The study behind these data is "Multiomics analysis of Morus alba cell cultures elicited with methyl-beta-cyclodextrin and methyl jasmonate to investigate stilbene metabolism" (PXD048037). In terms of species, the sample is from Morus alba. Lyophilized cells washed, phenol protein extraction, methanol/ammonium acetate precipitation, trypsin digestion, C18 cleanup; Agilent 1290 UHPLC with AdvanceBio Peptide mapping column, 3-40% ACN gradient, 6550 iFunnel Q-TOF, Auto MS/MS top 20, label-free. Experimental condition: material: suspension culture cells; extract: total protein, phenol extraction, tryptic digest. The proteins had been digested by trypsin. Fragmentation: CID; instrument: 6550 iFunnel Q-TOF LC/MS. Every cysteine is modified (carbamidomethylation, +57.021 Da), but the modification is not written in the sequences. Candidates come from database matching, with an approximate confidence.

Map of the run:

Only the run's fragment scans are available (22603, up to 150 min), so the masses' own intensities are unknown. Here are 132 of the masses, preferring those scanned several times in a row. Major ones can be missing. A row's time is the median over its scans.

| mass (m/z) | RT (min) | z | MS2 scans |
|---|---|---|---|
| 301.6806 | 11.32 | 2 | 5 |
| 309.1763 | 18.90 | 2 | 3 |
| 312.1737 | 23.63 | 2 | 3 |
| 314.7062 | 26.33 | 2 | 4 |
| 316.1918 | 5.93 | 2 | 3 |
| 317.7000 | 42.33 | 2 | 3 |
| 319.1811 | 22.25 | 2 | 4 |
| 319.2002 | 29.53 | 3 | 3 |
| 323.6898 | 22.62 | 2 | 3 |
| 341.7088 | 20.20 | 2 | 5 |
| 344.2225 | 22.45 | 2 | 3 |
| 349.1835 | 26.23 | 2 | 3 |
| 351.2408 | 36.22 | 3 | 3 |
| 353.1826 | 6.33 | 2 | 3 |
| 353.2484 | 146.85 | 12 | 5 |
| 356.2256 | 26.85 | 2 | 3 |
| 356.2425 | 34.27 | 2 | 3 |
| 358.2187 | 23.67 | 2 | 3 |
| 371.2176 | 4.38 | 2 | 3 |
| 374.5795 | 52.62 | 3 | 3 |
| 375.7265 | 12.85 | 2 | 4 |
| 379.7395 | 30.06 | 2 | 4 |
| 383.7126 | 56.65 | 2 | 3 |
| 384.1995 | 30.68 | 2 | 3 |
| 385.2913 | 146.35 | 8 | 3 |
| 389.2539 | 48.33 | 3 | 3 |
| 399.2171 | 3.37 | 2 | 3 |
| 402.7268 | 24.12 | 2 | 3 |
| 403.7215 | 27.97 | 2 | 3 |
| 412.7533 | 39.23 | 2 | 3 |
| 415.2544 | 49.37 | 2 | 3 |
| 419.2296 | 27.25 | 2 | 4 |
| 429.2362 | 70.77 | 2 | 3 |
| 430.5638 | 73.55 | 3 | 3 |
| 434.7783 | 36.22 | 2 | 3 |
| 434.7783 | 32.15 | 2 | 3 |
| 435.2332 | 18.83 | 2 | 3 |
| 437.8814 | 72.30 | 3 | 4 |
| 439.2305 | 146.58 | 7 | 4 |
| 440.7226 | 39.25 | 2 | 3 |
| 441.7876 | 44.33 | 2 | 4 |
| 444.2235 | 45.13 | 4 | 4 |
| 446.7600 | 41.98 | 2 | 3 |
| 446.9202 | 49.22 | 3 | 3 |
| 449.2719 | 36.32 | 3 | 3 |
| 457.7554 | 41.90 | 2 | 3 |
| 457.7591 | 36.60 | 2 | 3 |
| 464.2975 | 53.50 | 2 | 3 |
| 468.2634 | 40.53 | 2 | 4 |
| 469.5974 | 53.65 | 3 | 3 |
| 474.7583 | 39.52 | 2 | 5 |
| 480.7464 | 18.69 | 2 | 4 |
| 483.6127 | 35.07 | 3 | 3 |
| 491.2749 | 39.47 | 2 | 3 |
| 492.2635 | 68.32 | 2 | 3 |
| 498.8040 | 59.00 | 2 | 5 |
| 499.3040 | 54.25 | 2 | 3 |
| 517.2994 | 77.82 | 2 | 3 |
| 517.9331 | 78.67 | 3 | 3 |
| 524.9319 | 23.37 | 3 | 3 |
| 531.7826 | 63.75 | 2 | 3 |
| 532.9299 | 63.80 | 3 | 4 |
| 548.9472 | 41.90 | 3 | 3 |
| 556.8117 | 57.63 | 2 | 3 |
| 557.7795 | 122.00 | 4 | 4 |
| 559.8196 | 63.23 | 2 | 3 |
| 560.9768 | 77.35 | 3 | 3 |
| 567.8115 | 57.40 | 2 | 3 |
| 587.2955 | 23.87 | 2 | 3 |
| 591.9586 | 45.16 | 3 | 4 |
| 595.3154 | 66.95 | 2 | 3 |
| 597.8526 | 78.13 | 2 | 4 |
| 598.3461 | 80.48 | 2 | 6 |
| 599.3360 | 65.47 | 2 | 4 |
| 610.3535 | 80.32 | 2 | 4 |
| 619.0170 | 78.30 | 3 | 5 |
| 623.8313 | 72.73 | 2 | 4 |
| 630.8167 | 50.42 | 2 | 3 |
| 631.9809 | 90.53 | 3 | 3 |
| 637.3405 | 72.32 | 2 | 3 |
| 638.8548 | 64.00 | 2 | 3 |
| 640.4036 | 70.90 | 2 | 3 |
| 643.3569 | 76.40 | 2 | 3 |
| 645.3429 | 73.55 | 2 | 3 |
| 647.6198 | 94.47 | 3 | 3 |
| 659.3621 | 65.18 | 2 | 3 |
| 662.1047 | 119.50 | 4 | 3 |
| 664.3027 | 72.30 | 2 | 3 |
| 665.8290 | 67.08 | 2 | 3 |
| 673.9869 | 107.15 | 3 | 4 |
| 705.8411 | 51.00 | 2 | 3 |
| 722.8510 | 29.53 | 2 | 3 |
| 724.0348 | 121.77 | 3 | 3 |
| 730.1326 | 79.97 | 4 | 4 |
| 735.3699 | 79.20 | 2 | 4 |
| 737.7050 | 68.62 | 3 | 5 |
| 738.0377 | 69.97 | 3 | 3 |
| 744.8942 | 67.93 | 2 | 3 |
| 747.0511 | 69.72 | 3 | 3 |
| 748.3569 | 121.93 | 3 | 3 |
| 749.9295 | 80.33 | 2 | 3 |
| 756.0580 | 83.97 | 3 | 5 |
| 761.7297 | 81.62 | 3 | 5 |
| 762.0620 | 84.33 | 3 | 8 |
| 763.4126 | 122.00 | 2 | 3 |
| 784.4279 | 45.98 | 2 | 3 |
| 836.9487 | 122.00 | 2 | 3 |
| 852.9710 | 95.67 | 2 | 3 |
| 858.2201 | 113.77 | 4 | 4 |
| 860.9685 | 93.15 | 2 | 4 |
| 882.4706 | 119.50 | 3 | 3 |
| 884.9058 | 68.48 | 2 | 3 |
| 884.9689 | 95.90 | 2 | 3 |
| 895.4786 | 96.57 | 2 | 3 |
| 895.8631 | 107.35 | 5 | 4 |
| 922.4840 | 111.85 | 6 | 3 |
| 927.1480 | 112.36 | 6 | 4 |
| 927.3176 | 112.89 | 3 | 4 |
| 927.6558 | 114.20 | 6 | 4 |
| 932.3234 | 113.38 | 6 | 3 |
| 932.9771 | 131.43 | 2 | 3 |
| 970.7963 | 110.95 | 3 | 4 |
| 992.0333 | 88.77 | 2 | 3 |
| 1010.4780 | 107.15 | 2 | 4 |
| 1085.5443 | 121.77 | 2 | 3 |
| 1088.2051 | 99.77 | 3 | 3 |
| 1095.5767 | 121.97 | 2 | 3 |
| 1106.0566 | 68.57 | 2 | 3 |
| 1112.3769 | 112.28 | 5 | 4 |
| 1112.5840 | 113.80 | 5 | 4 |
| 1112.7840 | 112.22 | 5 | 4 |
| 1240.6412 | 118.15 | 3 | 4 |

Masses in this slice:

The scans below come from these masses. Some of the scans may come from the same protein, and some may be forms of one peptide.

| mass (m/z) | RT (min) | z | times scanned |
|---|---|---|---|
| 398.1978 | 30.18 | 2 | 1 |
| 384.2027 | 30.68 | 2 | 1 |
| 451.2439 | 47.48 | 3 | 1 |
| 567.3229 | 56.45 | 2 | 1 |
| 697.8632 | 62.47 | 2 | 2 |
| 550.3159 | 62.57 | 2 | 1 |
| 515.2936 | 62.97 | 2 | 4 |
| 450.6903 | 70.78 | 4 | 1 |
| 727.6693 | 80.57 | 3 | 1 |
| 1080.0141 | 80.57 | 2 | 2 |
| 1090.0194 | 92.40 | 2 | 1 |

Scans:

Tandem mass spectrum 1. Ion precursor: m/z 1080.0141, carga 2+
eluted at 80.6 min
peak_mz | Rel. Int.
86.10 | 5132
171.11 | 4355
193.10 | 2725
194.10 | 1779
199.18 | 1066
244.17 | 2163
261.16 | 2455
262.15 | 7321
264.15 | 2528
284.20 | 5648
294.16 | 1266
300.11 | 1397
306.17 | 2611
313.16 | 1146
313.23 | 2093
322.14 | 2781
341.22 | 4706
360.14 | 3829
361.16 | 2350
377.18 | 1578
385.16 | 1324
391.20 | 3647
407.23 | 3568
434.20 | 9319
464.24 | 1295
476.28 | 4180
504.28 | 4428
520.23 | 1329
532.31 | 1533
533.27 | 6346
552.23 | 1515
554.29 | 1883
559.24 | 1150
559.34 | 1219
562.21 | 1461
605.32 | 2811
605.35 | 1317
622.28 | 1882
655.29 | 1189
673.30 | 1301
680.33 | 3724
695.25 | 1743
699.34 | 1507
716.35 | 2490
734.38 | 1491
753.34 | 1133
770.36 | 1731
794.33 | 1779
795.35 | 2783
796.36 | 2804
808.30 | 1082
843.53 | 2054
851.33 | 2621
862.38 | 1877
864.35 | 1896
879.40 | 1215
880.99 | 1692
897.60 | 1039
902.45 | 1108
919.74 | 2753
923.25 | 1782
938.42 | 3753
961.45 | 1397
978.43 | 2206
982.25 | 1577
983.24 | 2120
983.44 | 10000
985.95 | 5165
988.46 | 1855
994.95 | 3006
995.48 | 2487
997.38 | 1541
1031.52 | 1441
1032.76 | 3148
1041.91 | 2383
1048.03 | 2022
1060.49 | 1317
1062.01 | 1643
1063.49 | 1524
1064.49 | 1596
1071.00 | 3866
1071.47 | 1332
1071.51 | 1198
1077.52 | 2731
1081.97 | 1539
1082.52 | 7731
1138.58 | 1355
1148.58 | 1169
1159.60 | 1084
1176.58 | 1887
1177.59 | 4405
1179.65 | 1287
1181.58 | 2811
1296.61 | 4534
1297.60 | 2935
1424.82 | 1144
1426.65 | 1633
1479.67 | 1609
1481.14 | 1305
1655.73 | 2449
Matches:
1. GILGYTEEDVVSTDFVGDSR | confident, 99%
Source protein: Glyceraldehyde-3-phosphate dehydrogenase (L484_006727, W9RTC6, Morus notabilis)
Peaks accounted for:
86.10  Imm-L/I
171.11  b2
262.15  y2
284.20  b3
322.14  internal GYT
341.22  b4
377.18  y3
434.20  y4
476.28  a5
504.28  b5
533.27  y5
605.32  b6
680.33  y6
716.35  b7-H2O
734.38  b7
795.35  y7
796.36  y7 13C
938.42  y17 2+
978.43  b9
983.44  y9
985.95  y18-H2O 2+
994.95  y18 2+
1064.49  y10-H2O
1071.00  p-H2O 2+
1071.51  p-NH3 2+
1077.52  b10
1082.52  y10
1148.58  a11
1176.58  b11
1181.58  y11
1296.61  y12
1479.67  b14
1655.73  y15

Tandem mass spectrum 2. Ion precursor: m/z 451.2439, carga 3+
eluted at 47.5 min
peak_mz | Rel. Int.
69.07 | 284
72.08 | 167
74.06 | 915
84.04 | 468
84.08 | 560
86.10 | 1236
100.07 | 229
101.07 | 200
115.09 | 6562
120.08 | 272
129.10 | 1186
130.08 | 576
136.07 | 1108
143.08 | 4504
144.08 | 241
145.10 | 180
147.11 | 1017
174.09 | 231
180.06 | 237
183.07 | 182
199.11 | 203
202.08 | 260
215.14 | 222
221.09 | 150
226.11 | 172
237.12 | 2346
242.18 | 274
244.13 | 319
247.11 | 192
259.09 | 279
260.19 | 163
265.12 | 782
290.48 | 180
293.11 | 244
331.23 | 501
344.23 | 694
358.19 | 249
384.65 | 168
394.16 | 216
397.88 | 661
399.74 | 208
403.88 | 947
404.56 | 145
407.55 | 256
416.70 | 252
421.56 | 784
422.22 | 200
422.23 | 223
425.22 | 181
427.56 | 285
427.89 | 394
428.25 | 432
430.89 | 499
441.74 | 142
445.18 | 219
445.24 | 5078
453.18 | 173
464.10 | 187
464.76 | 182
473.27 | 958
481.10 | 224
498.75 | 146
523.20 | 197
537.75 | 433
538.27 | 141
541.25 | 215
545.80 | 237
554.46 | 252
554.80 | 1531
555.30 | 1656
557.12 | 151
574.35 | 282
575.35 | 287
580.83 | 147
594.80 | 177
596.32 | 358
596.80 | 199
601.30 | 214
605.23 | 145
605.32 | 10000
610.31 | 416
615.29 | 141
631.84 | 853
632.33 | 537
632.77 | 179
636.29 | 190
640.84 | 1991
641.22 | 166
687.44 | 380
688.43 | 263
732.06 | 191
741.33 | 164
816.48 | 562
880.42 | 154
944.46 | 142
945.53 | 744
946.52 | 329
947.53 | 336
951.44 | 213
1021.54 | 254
Matches:
1. AATYEEIKDAIK | confident, 99%
Source protein: Glyceraldehyde-3-phosphate dehydrogenase (L484_006727, W9RTC6, Morus notabilis)
Peaks accounted for:
74.06  y1 2+
84.04  Imm-E-H2O
84.08  Imm-K-NH3
86.10  Imm-L/I
115.09  a2
129.10  y1-H2O
136.07  Imm-Y
143.08  b2
147.11  y1
226.11  b3-H2O
237.12  internal TY-CO
242.18  y2-H2O
244.13  b3
247.11  internal TY-H2O
265.12  internal TY
293.11  internal YE
331.23  y3
344.23  y6 2+
394.16  internal TYE
399.74  y7-H2O 2+
403.88  y10 3+
427.56  y11 3+
427.89  y11 3+ 13C
428.25  y4-H2O
445.24  p-H2O 3+
473.27  y8 2+
523.20  internal TYEE
554.80  y9 2+
555.30  y9 2+ 13C
574.35  y5
596.32  y10-H2O 2+
596.80  y10-NH3 2+
605.32  y10 2+
631.84  y11-H2O 2+
632.33  y11-NH3 2+
640.84  y11 2+
687.44  y6
816.48  y7
945.53  y8

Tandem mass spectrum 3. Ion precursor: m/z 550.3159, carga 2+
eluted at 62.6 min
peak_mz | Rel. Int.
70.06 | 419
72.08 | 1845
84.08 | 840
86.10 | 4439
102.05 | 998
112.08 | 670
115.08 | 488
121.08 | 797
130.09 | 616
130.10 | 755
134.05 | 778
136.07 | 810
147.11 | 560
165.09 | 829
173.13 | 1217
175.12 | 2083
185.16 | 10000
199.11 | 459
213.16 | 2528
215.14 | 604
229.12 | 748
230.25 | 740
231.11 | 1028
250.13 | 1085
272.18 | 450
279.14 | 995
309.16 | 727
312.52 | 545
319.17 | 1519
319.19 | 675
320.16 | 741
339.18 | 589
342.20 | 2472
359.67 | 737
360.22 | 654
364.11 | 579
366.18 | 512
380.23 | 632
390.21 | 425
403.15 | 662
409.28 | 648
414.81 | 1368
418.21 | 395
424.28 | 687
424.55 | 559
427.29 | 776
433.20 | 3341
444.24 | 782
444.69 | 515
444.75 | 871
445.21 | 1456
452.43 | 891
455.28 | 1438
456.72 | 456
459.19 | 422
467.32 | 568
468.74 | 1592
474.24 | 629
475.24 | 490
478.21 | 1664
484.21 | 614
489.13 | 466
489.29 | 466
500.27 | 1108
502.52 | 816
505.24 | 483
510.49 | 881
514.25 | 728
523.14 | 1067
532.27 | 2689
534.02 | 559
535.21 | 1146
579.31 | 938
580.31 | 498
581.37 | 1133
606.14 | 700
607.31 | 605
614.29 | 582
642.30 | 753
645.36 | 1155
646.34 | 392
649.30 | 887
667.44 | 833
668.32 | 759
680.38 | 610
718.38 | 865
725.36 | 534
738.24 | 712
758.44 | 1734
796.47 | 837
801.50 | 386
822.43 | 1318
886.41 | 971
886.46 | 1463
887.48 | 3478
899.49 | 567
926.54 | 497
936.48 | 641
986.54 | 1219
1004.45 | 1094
Matches:
1. LVELLVEER | probable, 90%
Source protein: sulfate adenylyltransferase (L484_013341, W9RXT4, Morus notabilis)
Peaks accounted for:
72.08  Imm-V
86.10  Imm-L/I
102.05  Imm-E
175.12  y1
185.16  a2
213.16  b2
342.20  b3
427.29  a4
433.20  y3
444.24  y7 2+
455.28  b4
532.27  y4
645.36  y5
667.44  b6
758.44  y6
796.47  b7
887.48  y7
986.54  y8

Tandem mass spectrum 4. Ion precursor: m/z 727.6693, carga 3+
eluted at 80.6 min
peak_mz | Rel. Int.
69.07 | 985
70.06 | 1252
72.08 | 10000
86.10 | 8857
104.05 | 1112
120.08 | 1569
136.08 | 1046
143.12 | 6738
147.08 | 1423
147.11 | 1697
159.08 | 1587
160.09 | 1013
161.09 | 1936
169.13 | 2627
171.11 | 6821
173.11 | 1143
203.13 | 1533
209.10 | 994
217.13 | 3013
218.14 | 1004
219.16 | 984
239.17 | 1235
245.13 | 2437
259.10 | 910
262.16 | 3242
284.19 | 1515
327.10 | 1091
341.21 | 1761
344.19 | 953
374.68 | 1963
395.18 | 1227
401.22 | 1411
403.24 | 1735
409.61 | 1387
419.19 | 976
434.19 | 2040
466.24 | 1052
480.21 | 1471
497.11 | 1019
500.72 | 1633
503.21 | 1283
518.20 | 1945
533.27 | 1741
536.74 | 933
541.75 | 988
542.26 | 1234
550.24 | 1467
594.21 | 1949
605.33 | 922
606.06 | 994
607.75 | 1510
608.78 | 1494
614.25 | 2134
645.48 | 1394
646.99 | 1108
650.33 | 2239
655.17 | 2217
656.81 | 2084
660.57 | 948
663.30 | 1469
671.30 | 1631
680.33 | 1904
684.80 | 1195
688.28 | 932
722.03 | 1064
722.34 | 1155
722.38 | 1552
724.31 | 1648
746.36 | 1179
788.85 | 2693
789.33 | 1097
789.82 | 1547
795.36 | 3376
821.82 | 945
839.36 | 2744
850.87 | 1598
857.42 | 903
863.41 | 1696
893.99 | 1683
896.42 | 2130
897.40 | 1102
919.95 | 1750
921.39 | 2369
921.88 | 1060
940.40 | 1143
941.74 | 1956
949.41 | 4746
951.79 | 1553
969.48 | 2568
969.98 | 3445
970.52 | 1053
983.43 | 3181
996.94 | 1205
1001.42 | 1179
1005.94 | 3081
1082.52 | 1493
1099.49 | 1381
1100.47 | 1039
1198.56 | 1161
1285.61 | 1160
Against scan 1, the neutral mass is about 21.97 Da heavier. Shared peaks include that scan's b6, y2, y4, y5, y6, y7, y9 and y10. Moved by the same mass, divided by the ion's charge: scan 1's b10 to 1099.49, b11 to 1198.56, y17 2+ to 949.41, y18 2+ to 1005.94.
Matches:
1. GILGYTEEDVVSTDFVGDSR + a sodium ion in place of a proton (+21.982 Da) (site open) | probable, 90%
Source protein: Glyceraldehyde-3-phosphate dehydrogenase (L484_006727, W9RTC6, Morus notabilis)
Peaks accounted for:
72.08  Imm-V
86.10  Imm-L/I
120.08  Imm-F
136.08  Imm-Y
143.12  a2
171.11  b2
262.16  y2
284.19  b3
341.21  b4
434.19  y4
533.27  y5
605.33  b6
663.30  y6-NH3
680.33  y6
724.31  y13 2+
788.85  y14 2+
795.36  y7
839.36  y15 2+
863.41  b8
896.42  y8
940.40  y17-H2O 2+
949.41  y17 2+
983.43  y9
996.94  y18-H2O 2+
1005.94  y18 2+
1082.52  y10
1099.49  b10
1198.56  b11
1285.61  b12

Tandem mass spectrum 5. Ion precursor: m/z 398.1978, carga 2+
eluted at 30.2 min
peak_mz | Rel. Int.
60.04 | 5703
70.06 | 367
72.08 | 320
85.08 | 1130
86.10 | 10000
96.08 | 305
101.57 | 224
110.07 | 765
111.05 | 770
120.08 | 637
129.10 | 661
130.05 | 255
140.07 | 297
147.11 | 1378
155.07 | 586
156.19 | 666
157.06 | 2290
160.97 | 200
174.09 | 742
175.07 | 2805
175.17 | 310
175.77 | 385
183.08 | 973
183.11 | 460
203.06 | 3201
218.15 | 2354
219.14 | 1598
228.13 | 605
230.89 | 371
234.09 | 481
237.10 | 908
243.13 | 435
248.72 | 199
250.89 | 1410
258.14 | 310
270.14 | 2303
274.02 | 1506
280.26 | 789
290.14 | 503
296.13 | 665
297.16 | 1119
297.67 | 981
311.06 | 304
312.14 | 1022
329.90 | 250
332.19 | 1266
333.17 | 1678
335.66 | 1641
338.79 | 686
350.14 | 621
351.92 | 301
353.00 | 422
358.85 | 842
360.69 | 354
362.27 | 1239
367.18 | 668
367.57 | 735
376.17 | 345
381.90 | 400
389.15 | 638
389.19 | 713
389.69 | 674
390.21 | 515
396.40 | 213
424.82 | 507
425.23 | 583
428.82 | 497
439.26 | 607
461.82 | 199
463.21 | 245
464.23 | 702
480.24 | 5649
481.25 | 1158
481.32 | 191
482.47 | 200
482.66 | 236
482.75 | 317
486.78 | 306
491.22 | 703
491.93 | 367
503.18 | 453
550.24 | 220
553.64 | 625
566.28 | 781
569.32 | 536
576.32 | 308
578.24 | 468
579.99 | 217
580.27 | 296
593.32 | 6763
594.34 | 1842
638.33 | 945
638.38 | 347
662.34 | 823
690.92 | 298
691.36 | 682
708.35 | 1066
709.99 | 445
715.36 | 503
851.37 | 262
Matches:
1. SS(+27.99)IFDAK | likely, 75%
2. S(+27.99)SIFDAK | unlikely, 10%
3. (+27.99)-SSIFDAK | unlikely, 5%
Source protein: Glyceraldehyde-3-phosphate dehydrogenase (L484_006727, W9RTC6, Morus notabilis)
Fragments explained for the leading candidate:
60.04  a1
86.10  Imm-L/I
120.08  Imm-F
147.11  y1
175.07  a2
203.06  b2
218.15  y2
297.16  y5 2+
333.17  y3
389.19  p-H2O 2+
389.69  p-NH3 2+
463.21  b4
480.24  y4
578.24  b5
593.32  y5
708.35  y6

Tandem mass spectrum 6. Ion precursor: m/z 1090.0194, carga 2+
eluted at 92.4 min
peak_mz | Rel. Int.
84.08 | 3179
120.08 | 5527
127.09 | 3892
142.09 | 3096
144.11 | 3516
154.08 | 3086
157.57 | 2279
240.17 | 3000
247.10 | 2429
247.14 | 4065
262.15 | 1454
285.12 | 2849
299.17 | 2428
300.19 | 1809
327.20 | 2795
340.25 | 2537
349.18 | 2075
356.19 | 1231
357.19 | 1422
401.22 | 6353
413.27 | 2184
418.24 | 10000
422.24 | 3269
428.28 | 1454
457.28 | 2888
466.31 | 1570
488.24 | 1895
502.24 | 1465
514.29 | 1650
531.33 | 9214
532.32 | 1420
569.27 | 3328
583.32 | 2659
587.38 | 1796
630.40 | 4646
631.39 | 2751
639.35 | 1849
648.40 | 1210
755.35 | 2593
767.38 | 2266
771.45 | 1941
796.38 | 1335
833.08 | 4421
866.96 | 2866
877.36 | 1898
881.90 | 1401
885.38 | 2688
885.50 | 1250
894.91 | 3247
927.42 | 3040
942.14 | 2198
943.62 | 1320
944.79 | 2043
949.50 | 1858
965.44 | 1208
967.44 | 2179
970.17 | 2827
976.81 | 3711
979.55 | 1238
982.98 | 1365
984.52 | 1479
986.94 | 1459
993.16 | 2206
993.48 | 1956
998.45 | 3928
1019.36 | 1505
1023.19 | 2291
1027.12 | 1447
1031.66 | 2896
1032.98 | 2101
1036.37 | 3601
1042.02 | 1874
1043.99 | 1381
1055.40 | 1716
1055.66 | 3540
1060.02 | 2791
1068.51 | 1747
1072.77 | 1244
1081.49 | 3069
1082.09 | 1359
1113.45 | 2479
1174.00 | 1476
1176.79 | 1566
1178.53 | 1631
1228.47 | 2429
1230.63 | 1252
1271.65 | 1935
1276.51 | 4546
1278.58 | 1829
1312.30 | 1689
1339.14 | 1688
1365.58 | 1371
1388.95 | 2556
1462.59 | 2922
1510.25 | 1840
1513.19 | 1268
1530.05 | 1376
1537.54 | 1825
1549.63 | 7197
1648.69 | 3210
Matches:
1. FVK(+43.01)LVSWYDNEWGYSSR | probable, 90%
Source protein: Glyceraldehyde-3-phosphate dehydrogenase (L484_006727, W9RTC6, Morus notabilis)
Peaks accounted for:
120.08  Imm-F
247.14  b2
349.18  y3
401.22  b3-NH3
418.24  b3
514.29  b4-NH3
531.33  b4
569.27  y5
630.40  b5
755.35  y6
885.50  b7-H2O
998.45  y8
1081.49  p-NH3 2+
1113.45  y9
1276.51  y10
1462.59  y11
1549.63  y12
1648.69  y13

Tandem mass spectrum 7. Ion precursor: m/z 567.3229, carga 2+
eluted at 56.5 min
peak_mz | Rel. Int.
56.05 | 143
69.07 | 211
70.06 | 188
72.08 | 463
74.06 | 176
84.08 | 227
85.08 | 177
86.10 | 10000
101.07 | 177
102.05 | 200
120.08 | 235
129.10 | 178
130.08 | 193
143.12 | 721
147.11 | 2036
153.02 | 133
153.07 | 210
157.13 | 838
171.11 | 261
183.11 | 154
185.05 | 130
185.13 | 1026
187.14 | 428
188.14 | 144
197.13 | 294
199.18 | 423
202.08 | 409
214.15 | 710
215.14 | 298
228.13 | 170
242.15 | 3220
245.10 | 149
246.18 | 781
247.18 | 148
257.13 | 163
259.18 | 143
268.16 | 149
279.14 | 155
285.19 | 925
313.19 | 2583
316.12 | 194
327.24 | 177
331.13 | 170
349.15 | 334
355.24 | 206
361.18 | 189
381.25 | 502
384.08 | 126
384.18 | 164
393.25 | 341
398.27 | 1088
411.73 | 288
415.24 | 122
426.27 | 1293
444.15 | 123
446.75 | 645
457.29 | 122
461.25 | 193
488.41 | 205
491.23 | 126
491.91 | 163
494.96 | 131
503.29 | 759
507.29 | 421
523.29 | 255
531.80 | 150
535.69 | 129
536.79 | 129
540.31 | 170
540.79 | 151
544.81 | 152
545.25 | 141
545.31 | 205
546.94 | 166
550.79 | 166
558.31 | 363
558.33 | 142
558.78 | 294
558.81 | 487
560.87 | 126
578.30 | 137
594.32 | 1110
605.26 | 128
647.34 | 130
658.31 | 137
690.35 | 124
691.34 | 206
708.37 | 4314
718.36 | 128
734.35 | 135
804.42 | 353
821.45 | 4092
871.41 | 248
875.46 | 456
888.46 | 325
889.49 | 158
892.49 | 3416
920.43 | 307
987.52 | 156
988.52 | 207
Matches:
1. AGIALNSNFVK | confident, 99%
Source protein: Glyceraldehyde-3-phosphate dehydrogenase (L484_006727, W9RTC6, Morus notabilis)
Peaks accounted for:
72.08  Imm-V
84.08  Imm-K-NH3
86.10  Imm-L/I
120.08  Imm-F
129.10  y1-H2O
130.08  y1-NH3
143.12  internal GI-CO
147.11  y1
157.13  internal IA-CO
171.11  internal GI
185.13  internal IA
202.08  internal NS
214.15  a3
228.13  internal LN
242.15  b3
246.18  y2
285.19  a4
313.19  b4
361.18  internal NFV
393.25  y3
398.27  a5
426.27  b5
446.75  y8 2+
503.29  y9 2+
507.29  y4
523.29  b6-NH3
531.80  y10 2+
540.31  b6
558.31  p-H2O 2+
558.81  p-NH3 2+
594.32  y5
690.35  y6-H2O
691.34  y6-NH3
708.37  y6
804.42  y7-NH3
821.45  y7
871.41  b9-NH3
875.46  y8-NH3
888.46  b9
892.49  y8
987.52  b10

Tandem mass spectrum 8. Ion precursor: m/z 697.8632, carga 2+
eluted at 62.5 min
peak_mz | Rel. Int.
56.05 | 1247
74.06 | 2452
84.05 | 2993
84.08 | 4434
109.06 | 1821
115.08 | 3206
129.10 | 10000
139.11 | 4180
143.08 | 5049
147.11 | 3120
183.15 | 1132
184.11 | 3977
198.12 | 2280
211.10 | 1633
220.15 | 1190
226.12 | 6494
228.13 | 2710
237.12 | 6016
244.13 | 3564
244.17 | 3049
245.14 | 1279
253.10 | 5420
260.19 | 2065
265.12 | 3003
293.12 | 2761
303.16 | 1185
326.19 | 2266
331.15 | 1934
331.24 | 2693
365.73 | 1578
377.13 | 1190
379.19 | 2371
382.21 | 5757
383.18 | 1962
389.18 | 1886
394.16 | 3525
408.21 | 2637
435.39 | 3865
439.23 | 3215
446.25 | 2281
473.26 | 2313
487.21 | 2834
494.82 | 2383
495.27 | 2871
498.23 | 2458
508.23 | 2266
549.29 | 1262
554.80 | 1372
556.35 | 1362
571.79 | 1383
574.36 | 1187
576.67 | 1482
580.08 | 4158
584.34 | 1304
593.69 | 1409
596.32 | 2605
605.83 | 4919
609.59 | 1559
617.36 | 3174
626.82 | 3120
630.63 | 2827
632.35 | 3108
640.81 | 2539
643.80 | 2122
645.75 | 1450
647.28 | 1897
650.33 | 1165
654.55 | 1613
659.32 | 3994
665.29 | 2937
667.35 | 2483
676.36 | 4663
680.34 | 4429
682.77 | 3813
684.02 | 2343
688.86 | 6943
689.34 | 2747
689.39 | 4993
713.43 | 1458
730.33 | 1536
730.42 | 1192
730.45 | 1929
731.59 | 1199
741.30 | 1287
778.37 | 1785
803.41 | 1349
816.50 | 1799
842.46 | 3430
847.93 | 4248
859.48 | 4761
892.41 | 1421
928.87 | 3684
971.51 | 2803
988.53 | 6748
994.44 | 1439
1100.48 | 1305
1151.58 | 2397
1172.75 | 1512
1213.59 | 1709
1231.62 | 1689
Compared with scan 2, the neutral mass is about 43.00 Da heavier. Shared peaks include scan 2's b3 and y1. Shifted by that mass, divided by the ion's charge: that scan's y5 to 617.36, y6 to 730.45, y6 2+ to 365.73, y7 to 859.48, y8 to 988.53.
Matches:
1. AATYEEIK(+43.01)DAIK | probable, 90%
Source protein: Glyceraldehyde-3-phosphate dehydrogenase (L484_006727, W9RTC6, Morus notabilis)
Peaks accounted for:
74.06  Imm-T
84.05  Imm-E-H2O
84.08  Imm-K-NH3
115.08  a2
129.10  y1-H2O
147.11  y1
226.12  b3-H2O
244.13  b3
260.19  y2
365.73  y6 2+
389.18  b4-H2O
446.25  y4
617.36  y5
626.82  y10 2+
647.28  b6-H2O
665.29  b6
688.86  p-H2O 2+
689.34  p-NH3 2+
713.43  y6-NH3
730.45  y6
778.37  b7
842.46  y7-NH3
859.48  y7
971.51  y8-NH3
988.53  y8
1151.58  y9

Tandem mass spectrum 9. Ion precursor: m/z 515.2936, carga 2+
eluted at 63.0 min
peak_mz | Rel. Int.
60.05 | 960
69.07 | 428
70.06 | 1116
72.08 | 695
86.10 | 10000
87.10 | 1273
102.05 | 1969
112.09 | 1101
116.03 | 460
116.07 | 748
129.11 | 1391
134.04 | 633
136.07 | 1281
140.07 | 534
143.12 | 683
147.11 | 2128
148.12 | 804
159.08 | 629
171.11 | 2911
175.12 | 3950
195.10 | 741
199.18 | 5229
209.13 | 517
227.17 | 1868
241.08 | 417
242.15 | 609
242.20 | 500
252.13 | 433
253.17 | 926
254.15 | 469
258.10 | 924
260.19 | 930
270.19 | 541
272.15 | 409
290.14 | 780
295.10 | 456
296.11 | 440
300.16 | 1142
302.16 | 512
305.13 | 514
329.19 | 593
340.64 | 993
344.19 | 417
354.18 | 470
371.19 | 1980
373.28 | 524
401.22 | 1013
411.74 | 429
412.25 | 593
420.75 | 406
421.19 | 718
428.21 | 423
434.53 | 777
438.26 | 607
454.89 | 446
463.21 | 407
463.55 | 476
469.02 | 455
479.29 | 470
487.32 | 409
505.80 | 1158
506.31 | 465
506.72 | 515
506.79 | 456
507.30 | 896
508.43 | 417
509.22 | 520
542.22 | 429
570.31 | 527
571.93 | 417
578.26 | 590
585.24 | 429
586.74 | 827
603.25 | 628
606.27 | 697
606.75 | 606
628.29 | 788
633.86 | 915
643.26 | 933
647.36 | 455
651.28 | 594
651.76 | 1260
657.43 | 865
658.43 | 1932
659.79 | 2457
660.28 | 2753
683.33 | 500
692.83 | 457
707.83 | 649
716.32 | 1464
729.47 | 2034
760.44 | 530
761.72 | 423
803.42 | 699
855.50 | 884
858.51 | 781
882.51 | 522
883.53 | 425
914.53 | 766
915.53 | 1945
Matches: no reliable match

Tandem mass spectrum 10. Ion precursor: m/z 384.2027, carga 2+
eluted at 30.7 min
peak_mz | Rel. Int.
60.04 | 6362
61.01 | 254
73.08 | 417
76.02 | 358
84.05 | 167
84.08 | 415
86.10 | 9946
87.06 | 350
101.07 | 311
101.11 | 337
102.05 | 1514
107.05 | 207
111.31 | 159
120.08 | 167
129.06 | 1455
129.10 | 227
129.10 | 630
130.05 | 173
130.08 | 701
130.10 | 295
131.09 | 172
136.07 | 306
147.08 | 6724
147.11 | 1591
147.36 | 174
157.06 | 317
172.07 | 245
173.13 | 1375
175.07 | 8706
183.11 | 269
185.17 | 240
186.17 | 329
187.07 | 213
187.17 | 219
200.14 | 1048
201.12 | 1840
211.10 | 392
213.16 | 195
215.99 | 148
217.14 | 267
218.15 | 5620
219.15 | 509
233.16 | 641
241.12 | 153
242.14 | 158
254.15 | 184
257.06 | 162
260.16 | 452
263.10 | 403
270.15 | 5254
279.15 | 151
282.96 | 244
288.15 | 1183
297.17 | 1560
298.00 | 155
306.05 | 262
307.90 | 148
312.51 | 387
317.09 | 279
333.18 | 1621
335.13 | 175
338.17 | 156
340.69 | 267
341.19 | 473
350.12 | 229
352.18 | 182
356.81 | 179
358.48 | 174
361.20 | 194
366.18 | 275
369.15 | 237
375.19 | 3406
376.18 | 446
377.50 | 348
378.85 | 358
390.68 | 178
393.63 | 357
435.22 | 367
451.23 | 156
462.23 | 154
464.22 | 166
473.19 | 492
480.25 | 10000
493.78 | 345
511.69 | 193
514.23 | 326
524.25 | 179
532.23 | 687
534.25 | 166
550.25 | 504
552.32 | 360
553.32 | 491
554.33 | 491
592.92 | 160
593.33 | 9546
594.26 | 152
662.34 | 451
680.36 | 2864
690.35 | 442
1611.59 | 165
Matches:
1. SSIFDAK | confident, 99%
Source protein: Glyceraldehyde-3-phosphate dehydrogenase (L484_006727, W9RTC6, Morus notabilis)
Peaks accounted for:
60.04  a1
86.10  Imm-L/I
101.11  Imm-K
120.08  Imm-F
129.10  y1-H2O
130.08  y1-NH3
147.08  a2
147.11  y1
157.06  b2-H2O
175.07  b2
200.14  y2-H2O
201.12  y2-NH3
218.15  y2
260.16  a3
263.10  internal FD
270.15  b3-H2O
288.15  b3
297.17  y5 2+
333.18  y3
340.69  y6 2+
375.19  p-H2O 2+
376.18  internal IFD
435.22  b4
462.23  y4-H2O
480.25  y4
532.23  b5-H2O
550.25  b5
593.33  y5
662.34  y6-H2O
680.36  y6

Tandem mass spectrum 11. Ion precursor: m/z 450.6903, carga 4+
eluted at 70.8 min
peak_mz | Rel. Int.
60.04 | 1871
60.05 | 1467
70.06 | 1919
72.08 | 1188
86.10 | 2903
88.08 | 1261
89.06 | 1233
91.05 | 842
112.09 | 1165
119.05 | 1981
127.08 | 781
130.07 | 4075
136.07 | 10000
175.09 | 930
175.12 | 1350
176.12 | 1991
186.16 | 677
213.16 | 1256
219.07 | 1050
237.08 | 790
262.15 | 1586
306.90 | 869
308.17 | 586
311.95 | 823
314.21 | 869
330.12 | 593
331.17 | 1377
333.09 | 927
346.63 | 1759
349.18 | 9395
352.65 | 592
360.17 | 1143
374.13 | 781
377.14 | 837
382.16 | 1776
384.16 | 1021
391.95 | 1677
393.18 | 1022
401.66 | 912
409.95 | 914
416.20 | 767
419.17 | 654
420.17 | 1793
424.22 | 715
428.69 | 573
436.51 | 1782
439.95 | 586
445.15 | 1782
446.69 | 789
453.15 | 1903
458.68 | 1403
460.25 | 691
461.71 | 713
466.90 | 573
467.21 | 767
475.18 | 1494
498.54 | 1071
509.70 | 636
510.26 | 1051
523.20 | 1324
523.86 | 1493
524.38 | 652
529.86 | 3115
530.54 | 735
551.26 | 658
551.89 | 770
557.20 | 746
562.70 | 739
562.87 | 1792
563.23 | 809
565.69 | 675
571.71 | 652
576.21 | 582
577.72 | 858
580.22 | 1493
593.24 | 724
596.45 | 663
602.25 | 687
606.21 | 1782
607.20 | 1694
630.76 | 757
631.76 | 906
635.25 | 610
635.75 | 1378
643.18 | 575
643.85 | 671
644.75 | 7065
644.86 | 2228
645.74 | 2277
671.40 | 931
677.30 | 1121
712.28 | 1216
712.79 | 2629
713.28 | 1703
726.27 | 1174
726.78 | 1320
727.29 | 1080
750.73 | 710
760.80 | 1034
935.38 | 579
Matches:
1. LVSWYDNEWGYSSR with a potassium ion in place of a proton (+37.956 Da); the site is not settled | unlikely, 35%
Source protein: Glyceraldehyde-3-phosphate dehydrogenase (L484_006727, W9RTC6, Morus notabilis), if the peptide is right
Peaks accounted for:
72.08  Imm-V
86.10  Imm-L/I
112.09  Imm-R-NH3
136.07  Imm-Y
175.09  y3 2+
175.12  y1
213.16  b2
262.15  y2
331.17  y3-H2O
349.18  y3
551.26  y5-H2O
576.21  y9 2+

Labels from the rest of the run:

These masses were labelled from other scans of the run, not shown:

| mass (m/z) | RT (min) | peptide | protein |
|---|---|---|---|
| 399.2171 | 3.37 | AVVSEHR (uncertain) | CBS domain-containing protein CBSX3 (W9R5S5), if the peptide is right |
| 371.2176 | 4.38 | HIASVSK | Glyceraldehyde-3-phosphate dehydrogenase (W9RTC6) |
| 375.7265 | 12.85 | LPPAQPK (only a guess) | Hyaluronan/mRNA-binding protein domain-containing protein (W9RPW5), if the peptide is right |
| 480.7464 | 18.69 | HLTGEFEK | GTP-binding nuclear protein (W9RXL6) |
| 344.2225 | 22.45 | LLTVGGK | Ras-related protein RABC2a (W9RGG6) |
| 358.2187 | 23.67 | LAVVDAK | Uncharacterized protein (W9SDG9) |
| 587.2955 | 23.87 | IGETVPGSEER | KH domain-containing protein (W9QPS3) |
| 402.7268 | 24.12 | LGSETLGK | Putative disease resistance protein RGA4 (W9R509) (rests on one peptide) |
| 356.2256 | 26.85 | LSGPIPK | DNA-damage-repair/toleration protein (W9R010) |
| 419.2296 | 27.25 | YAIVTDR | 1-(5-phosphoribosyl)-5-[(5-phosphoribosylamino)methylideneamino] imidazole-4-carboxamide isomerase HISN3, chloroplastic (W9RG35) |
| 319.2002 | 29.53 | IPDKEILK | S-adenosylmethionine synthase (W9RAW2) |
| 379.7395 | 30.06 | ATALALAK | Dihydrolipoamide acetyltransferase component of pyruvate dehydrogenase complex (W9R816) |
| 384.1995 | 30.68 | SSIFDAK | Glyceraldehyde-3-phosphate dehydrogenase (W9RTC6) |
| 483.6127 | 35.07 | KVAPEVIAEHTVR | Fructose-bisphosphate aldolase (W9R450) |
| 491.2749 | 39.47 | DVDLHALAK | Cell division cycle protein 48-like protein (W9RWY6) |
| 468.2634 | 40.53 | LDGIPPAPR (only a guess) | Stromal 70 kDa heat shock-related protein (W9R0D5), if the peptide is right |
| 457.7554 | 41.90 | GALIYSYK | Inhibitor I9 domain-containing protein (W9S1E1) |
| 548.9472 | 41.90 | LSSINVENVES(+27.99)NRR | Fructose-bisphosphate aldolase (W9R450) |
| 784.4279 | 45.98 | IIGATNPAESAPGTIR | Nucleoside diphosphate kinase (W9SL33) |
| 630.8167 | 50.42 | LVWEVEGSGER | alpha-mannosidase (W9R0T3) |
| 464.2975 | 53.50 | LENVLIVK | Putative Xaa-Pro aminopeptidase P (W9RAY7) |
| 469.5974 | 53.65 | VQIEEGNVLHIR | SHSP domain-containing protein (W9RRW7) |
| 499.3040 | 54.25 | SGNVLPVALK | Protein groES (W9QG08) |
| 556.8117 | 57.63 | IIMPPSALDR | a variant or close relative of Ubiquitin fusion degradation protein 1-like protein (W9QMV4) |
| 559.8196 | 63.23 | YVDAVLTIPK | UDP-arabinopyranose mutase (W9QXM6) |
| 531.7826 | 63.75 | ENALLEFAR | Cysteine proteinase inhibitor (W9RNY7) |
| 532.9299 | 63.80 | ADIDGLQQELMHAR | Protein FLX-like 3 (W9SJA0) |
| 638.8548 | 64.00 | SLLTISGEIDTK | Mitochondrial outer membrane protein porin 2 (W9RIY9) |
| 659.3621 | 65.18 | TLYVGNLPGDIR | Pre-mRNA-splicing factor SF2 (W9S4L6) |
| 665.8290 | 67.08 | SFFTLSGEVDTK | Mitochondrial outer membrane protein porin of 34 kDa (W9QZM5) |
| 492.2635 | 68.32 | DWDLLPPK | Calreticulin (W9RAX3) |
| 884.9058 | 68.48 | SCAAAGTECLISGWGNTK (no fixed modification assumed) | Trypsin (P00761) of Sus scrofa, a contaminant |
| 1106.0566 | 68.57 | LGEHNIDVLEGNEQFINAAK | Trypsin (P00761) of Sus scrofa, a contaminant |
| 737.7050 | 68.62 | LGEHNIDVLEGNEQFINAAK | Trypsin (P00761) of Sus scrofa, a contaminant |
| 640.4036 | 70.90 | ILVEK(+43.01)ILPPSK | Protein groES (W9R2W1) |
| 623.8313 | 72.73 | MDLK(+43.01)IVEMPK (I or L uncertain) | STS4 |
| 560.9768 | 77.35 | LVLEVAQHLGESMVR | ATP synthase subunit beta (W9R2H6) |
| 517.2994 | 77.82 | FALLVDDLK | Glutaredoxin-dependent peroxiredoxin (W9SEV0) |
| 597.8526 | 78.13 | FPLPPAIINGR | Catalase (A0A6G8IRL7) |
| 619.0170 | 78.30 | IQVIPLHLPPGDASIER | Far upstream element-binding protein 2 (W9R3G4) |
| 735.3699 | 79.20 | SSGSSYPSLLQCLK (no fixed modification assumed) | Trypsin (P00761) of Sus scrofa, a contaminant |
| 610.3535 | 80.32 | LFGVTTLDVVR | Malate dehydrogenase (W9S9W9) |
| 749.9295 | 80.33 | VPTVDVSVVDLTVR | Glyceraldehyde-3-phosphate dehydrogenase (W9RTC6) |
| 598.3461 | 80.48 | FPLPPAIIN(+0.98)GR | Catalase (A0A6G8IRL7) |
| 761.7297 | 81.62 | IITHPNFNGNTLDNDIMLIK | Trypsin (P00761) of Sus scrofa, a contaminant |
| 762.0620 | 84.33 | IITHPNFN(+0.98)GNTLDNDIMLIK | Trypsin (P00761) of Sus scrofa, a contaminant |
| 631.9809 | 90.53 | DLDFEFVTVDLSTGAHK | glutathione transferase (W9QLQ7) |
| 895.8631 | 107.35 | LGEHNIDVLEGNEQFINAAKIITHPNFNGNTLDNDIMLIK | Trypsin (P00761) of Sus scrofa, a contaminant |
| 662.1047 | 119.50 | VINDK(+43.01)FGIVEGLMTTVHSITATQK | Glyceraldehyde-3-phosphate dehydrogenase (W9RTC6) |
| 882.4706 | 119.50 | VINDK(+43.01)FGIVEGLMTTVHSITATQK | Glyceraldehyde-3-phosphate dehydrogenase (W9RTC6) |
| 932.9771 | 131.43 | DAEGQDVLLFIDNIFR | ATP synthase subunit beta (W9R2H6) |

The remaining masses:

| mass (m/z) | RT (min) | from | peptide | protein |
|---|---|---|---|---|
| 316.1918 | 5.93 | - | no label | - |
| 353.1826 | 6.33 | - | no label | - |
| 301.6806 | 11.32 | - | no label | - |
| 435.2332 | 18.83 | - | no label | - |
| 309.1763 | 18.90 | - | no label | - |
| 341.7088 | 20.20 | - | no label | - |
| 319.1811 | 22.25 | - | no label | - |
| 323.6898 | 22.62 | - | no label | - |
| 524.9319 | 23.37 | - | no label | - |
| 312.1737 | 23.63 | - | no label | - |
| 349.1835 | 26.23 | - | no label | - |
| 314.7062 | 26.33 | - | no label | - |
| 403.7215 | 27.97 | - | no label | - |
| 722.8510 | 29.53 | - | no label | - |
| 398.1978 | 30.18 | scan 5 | SS(+27.99)IFDAK (site uncertain) | Glyceraldehyde-3-phosphate dehydrogenase (W9RTC6) |
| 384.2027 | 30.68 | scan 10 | SSIFDAK | Glyceraldehyde-3-phosphate dehydrogenase (W9RTC6) |
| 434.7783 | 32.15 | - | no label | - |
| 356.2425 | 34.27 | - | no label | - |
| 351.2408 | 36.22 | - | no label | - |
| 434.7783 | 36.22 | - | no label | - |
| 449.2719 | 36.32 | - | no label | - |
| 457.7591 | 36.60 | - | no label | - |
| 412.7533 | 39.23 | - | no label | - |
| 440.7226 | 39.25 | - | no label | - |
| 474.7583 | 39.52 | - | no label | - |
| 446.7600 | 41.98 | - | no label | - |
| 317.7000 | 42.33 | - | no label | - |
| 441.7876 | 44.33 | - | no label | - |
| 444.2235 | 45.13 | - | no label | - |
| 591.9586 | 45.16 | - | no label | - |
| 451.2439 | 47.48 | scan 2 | AATYEEIKDAIK | Glyceraldehyde-3-phosphate dehydrogenase (W9RTC6) |
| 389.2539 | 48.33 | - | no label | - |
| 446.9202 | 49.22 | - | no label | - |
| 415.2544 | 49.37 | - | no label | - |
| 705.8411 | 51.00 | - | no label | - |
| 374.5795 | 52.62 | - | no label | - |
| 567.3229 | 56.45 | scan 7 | AGIALNSNFVK | Glyceraldehyde-3-phosphate dehydrogenase (W9RTC6) |
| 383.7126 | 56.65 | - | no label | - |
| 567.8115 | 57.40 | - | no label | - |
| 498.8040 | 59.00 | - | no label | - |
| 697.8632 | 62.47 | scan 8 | AATYEEIK(+43.01)DAIK | Glyceraldehyde-3-phosphate dehydrogenase (W9RTC6) |
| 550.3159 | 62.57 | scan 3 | LVELLVEER | sulfate adenylyltransferase (W9RXT4) |
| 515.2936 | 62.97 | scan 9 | no label | - |
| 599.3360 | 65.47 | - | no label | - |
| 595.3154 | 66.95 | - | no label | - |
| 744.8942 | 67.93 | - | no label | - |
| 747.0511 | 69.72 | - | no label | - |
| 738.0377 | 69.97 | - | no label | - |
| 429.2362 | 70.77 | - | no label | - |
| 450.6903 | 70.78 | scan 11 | LVSWYDNEWGYSSR and a potassium ion in place of a proton (+37.956 Da), position not fixed by the fragments (only a guess) | Glyceraldehyde-3-phosphate dehydrogenase (W9RTC6), if the peptide is right |
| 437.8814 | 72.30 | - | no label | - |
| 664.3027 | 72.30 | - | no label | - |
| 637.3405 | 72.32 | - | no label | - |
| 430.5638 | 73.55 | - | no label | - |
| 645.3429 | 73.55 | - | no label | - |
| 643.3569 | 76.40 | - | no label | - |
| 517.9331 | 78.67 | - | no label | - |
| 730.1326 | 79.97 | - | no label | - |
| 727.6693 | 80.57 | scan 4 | GILGYTEEDVVSTDFVGDSR + a sodium ion in place of a proton (+21.982 Da) (site open) | Glyceraldehyde-3-phosphate dehydrogenase (W9RTC6) |
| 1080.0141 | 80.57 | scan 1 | GILGYTEEDVVSTDFVGDSR | Glyceraldehyde-3-phosphate dehydrogenase (W9RTC6) |
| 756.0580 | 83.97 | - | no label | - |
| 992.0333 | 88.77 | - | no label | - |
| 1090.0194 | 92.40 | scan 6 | FVK(+43.01)LVSWYDNEWGYSSR | Glyceraldehyde-3-phosphate dehydrogenase (W9RTC6) |
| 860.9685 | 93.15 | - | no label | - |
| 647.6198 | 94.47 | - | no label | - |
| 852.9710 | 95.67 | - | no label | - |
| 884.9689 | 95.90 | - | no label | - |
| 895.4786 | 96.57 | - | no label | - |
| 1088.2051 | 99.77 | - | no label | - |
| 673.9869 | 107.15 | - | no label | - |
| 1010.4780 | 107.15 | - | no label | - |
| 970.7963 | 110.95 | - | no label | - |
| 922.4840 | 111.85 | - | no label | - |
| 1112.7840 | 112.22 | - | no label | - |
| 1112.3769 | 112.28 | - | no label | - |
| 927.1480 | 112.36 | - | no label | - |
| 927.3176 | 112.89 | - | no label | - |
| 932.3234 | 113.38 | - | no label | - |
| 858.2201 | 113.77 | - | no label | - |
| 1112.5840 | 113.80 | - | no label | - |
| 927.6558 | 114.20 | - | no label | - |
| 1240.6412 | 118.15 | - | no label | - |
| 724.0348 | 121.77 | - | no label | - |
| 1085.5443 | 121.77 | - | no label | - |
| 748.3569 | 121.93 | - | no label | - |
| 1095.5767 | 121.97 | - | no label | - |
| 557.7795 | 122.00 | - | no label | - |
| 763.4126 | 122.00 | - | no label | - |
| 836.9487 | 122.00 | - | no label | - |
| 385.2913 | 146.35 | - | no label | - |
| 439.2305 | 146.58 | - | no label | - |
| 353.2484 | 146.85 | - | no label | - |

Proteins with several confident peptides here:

- Scans 1, 2, 4, 5, 6, 7, 8 and 10: 5 peptides of Glyceraldehyde-3-phosphate dehydrogenase (L484_006727, W9RTC6, Morus notabilis). These scans cover residues 257-268 and 277-328 of its 341 residues. Scan 11 may belong here too.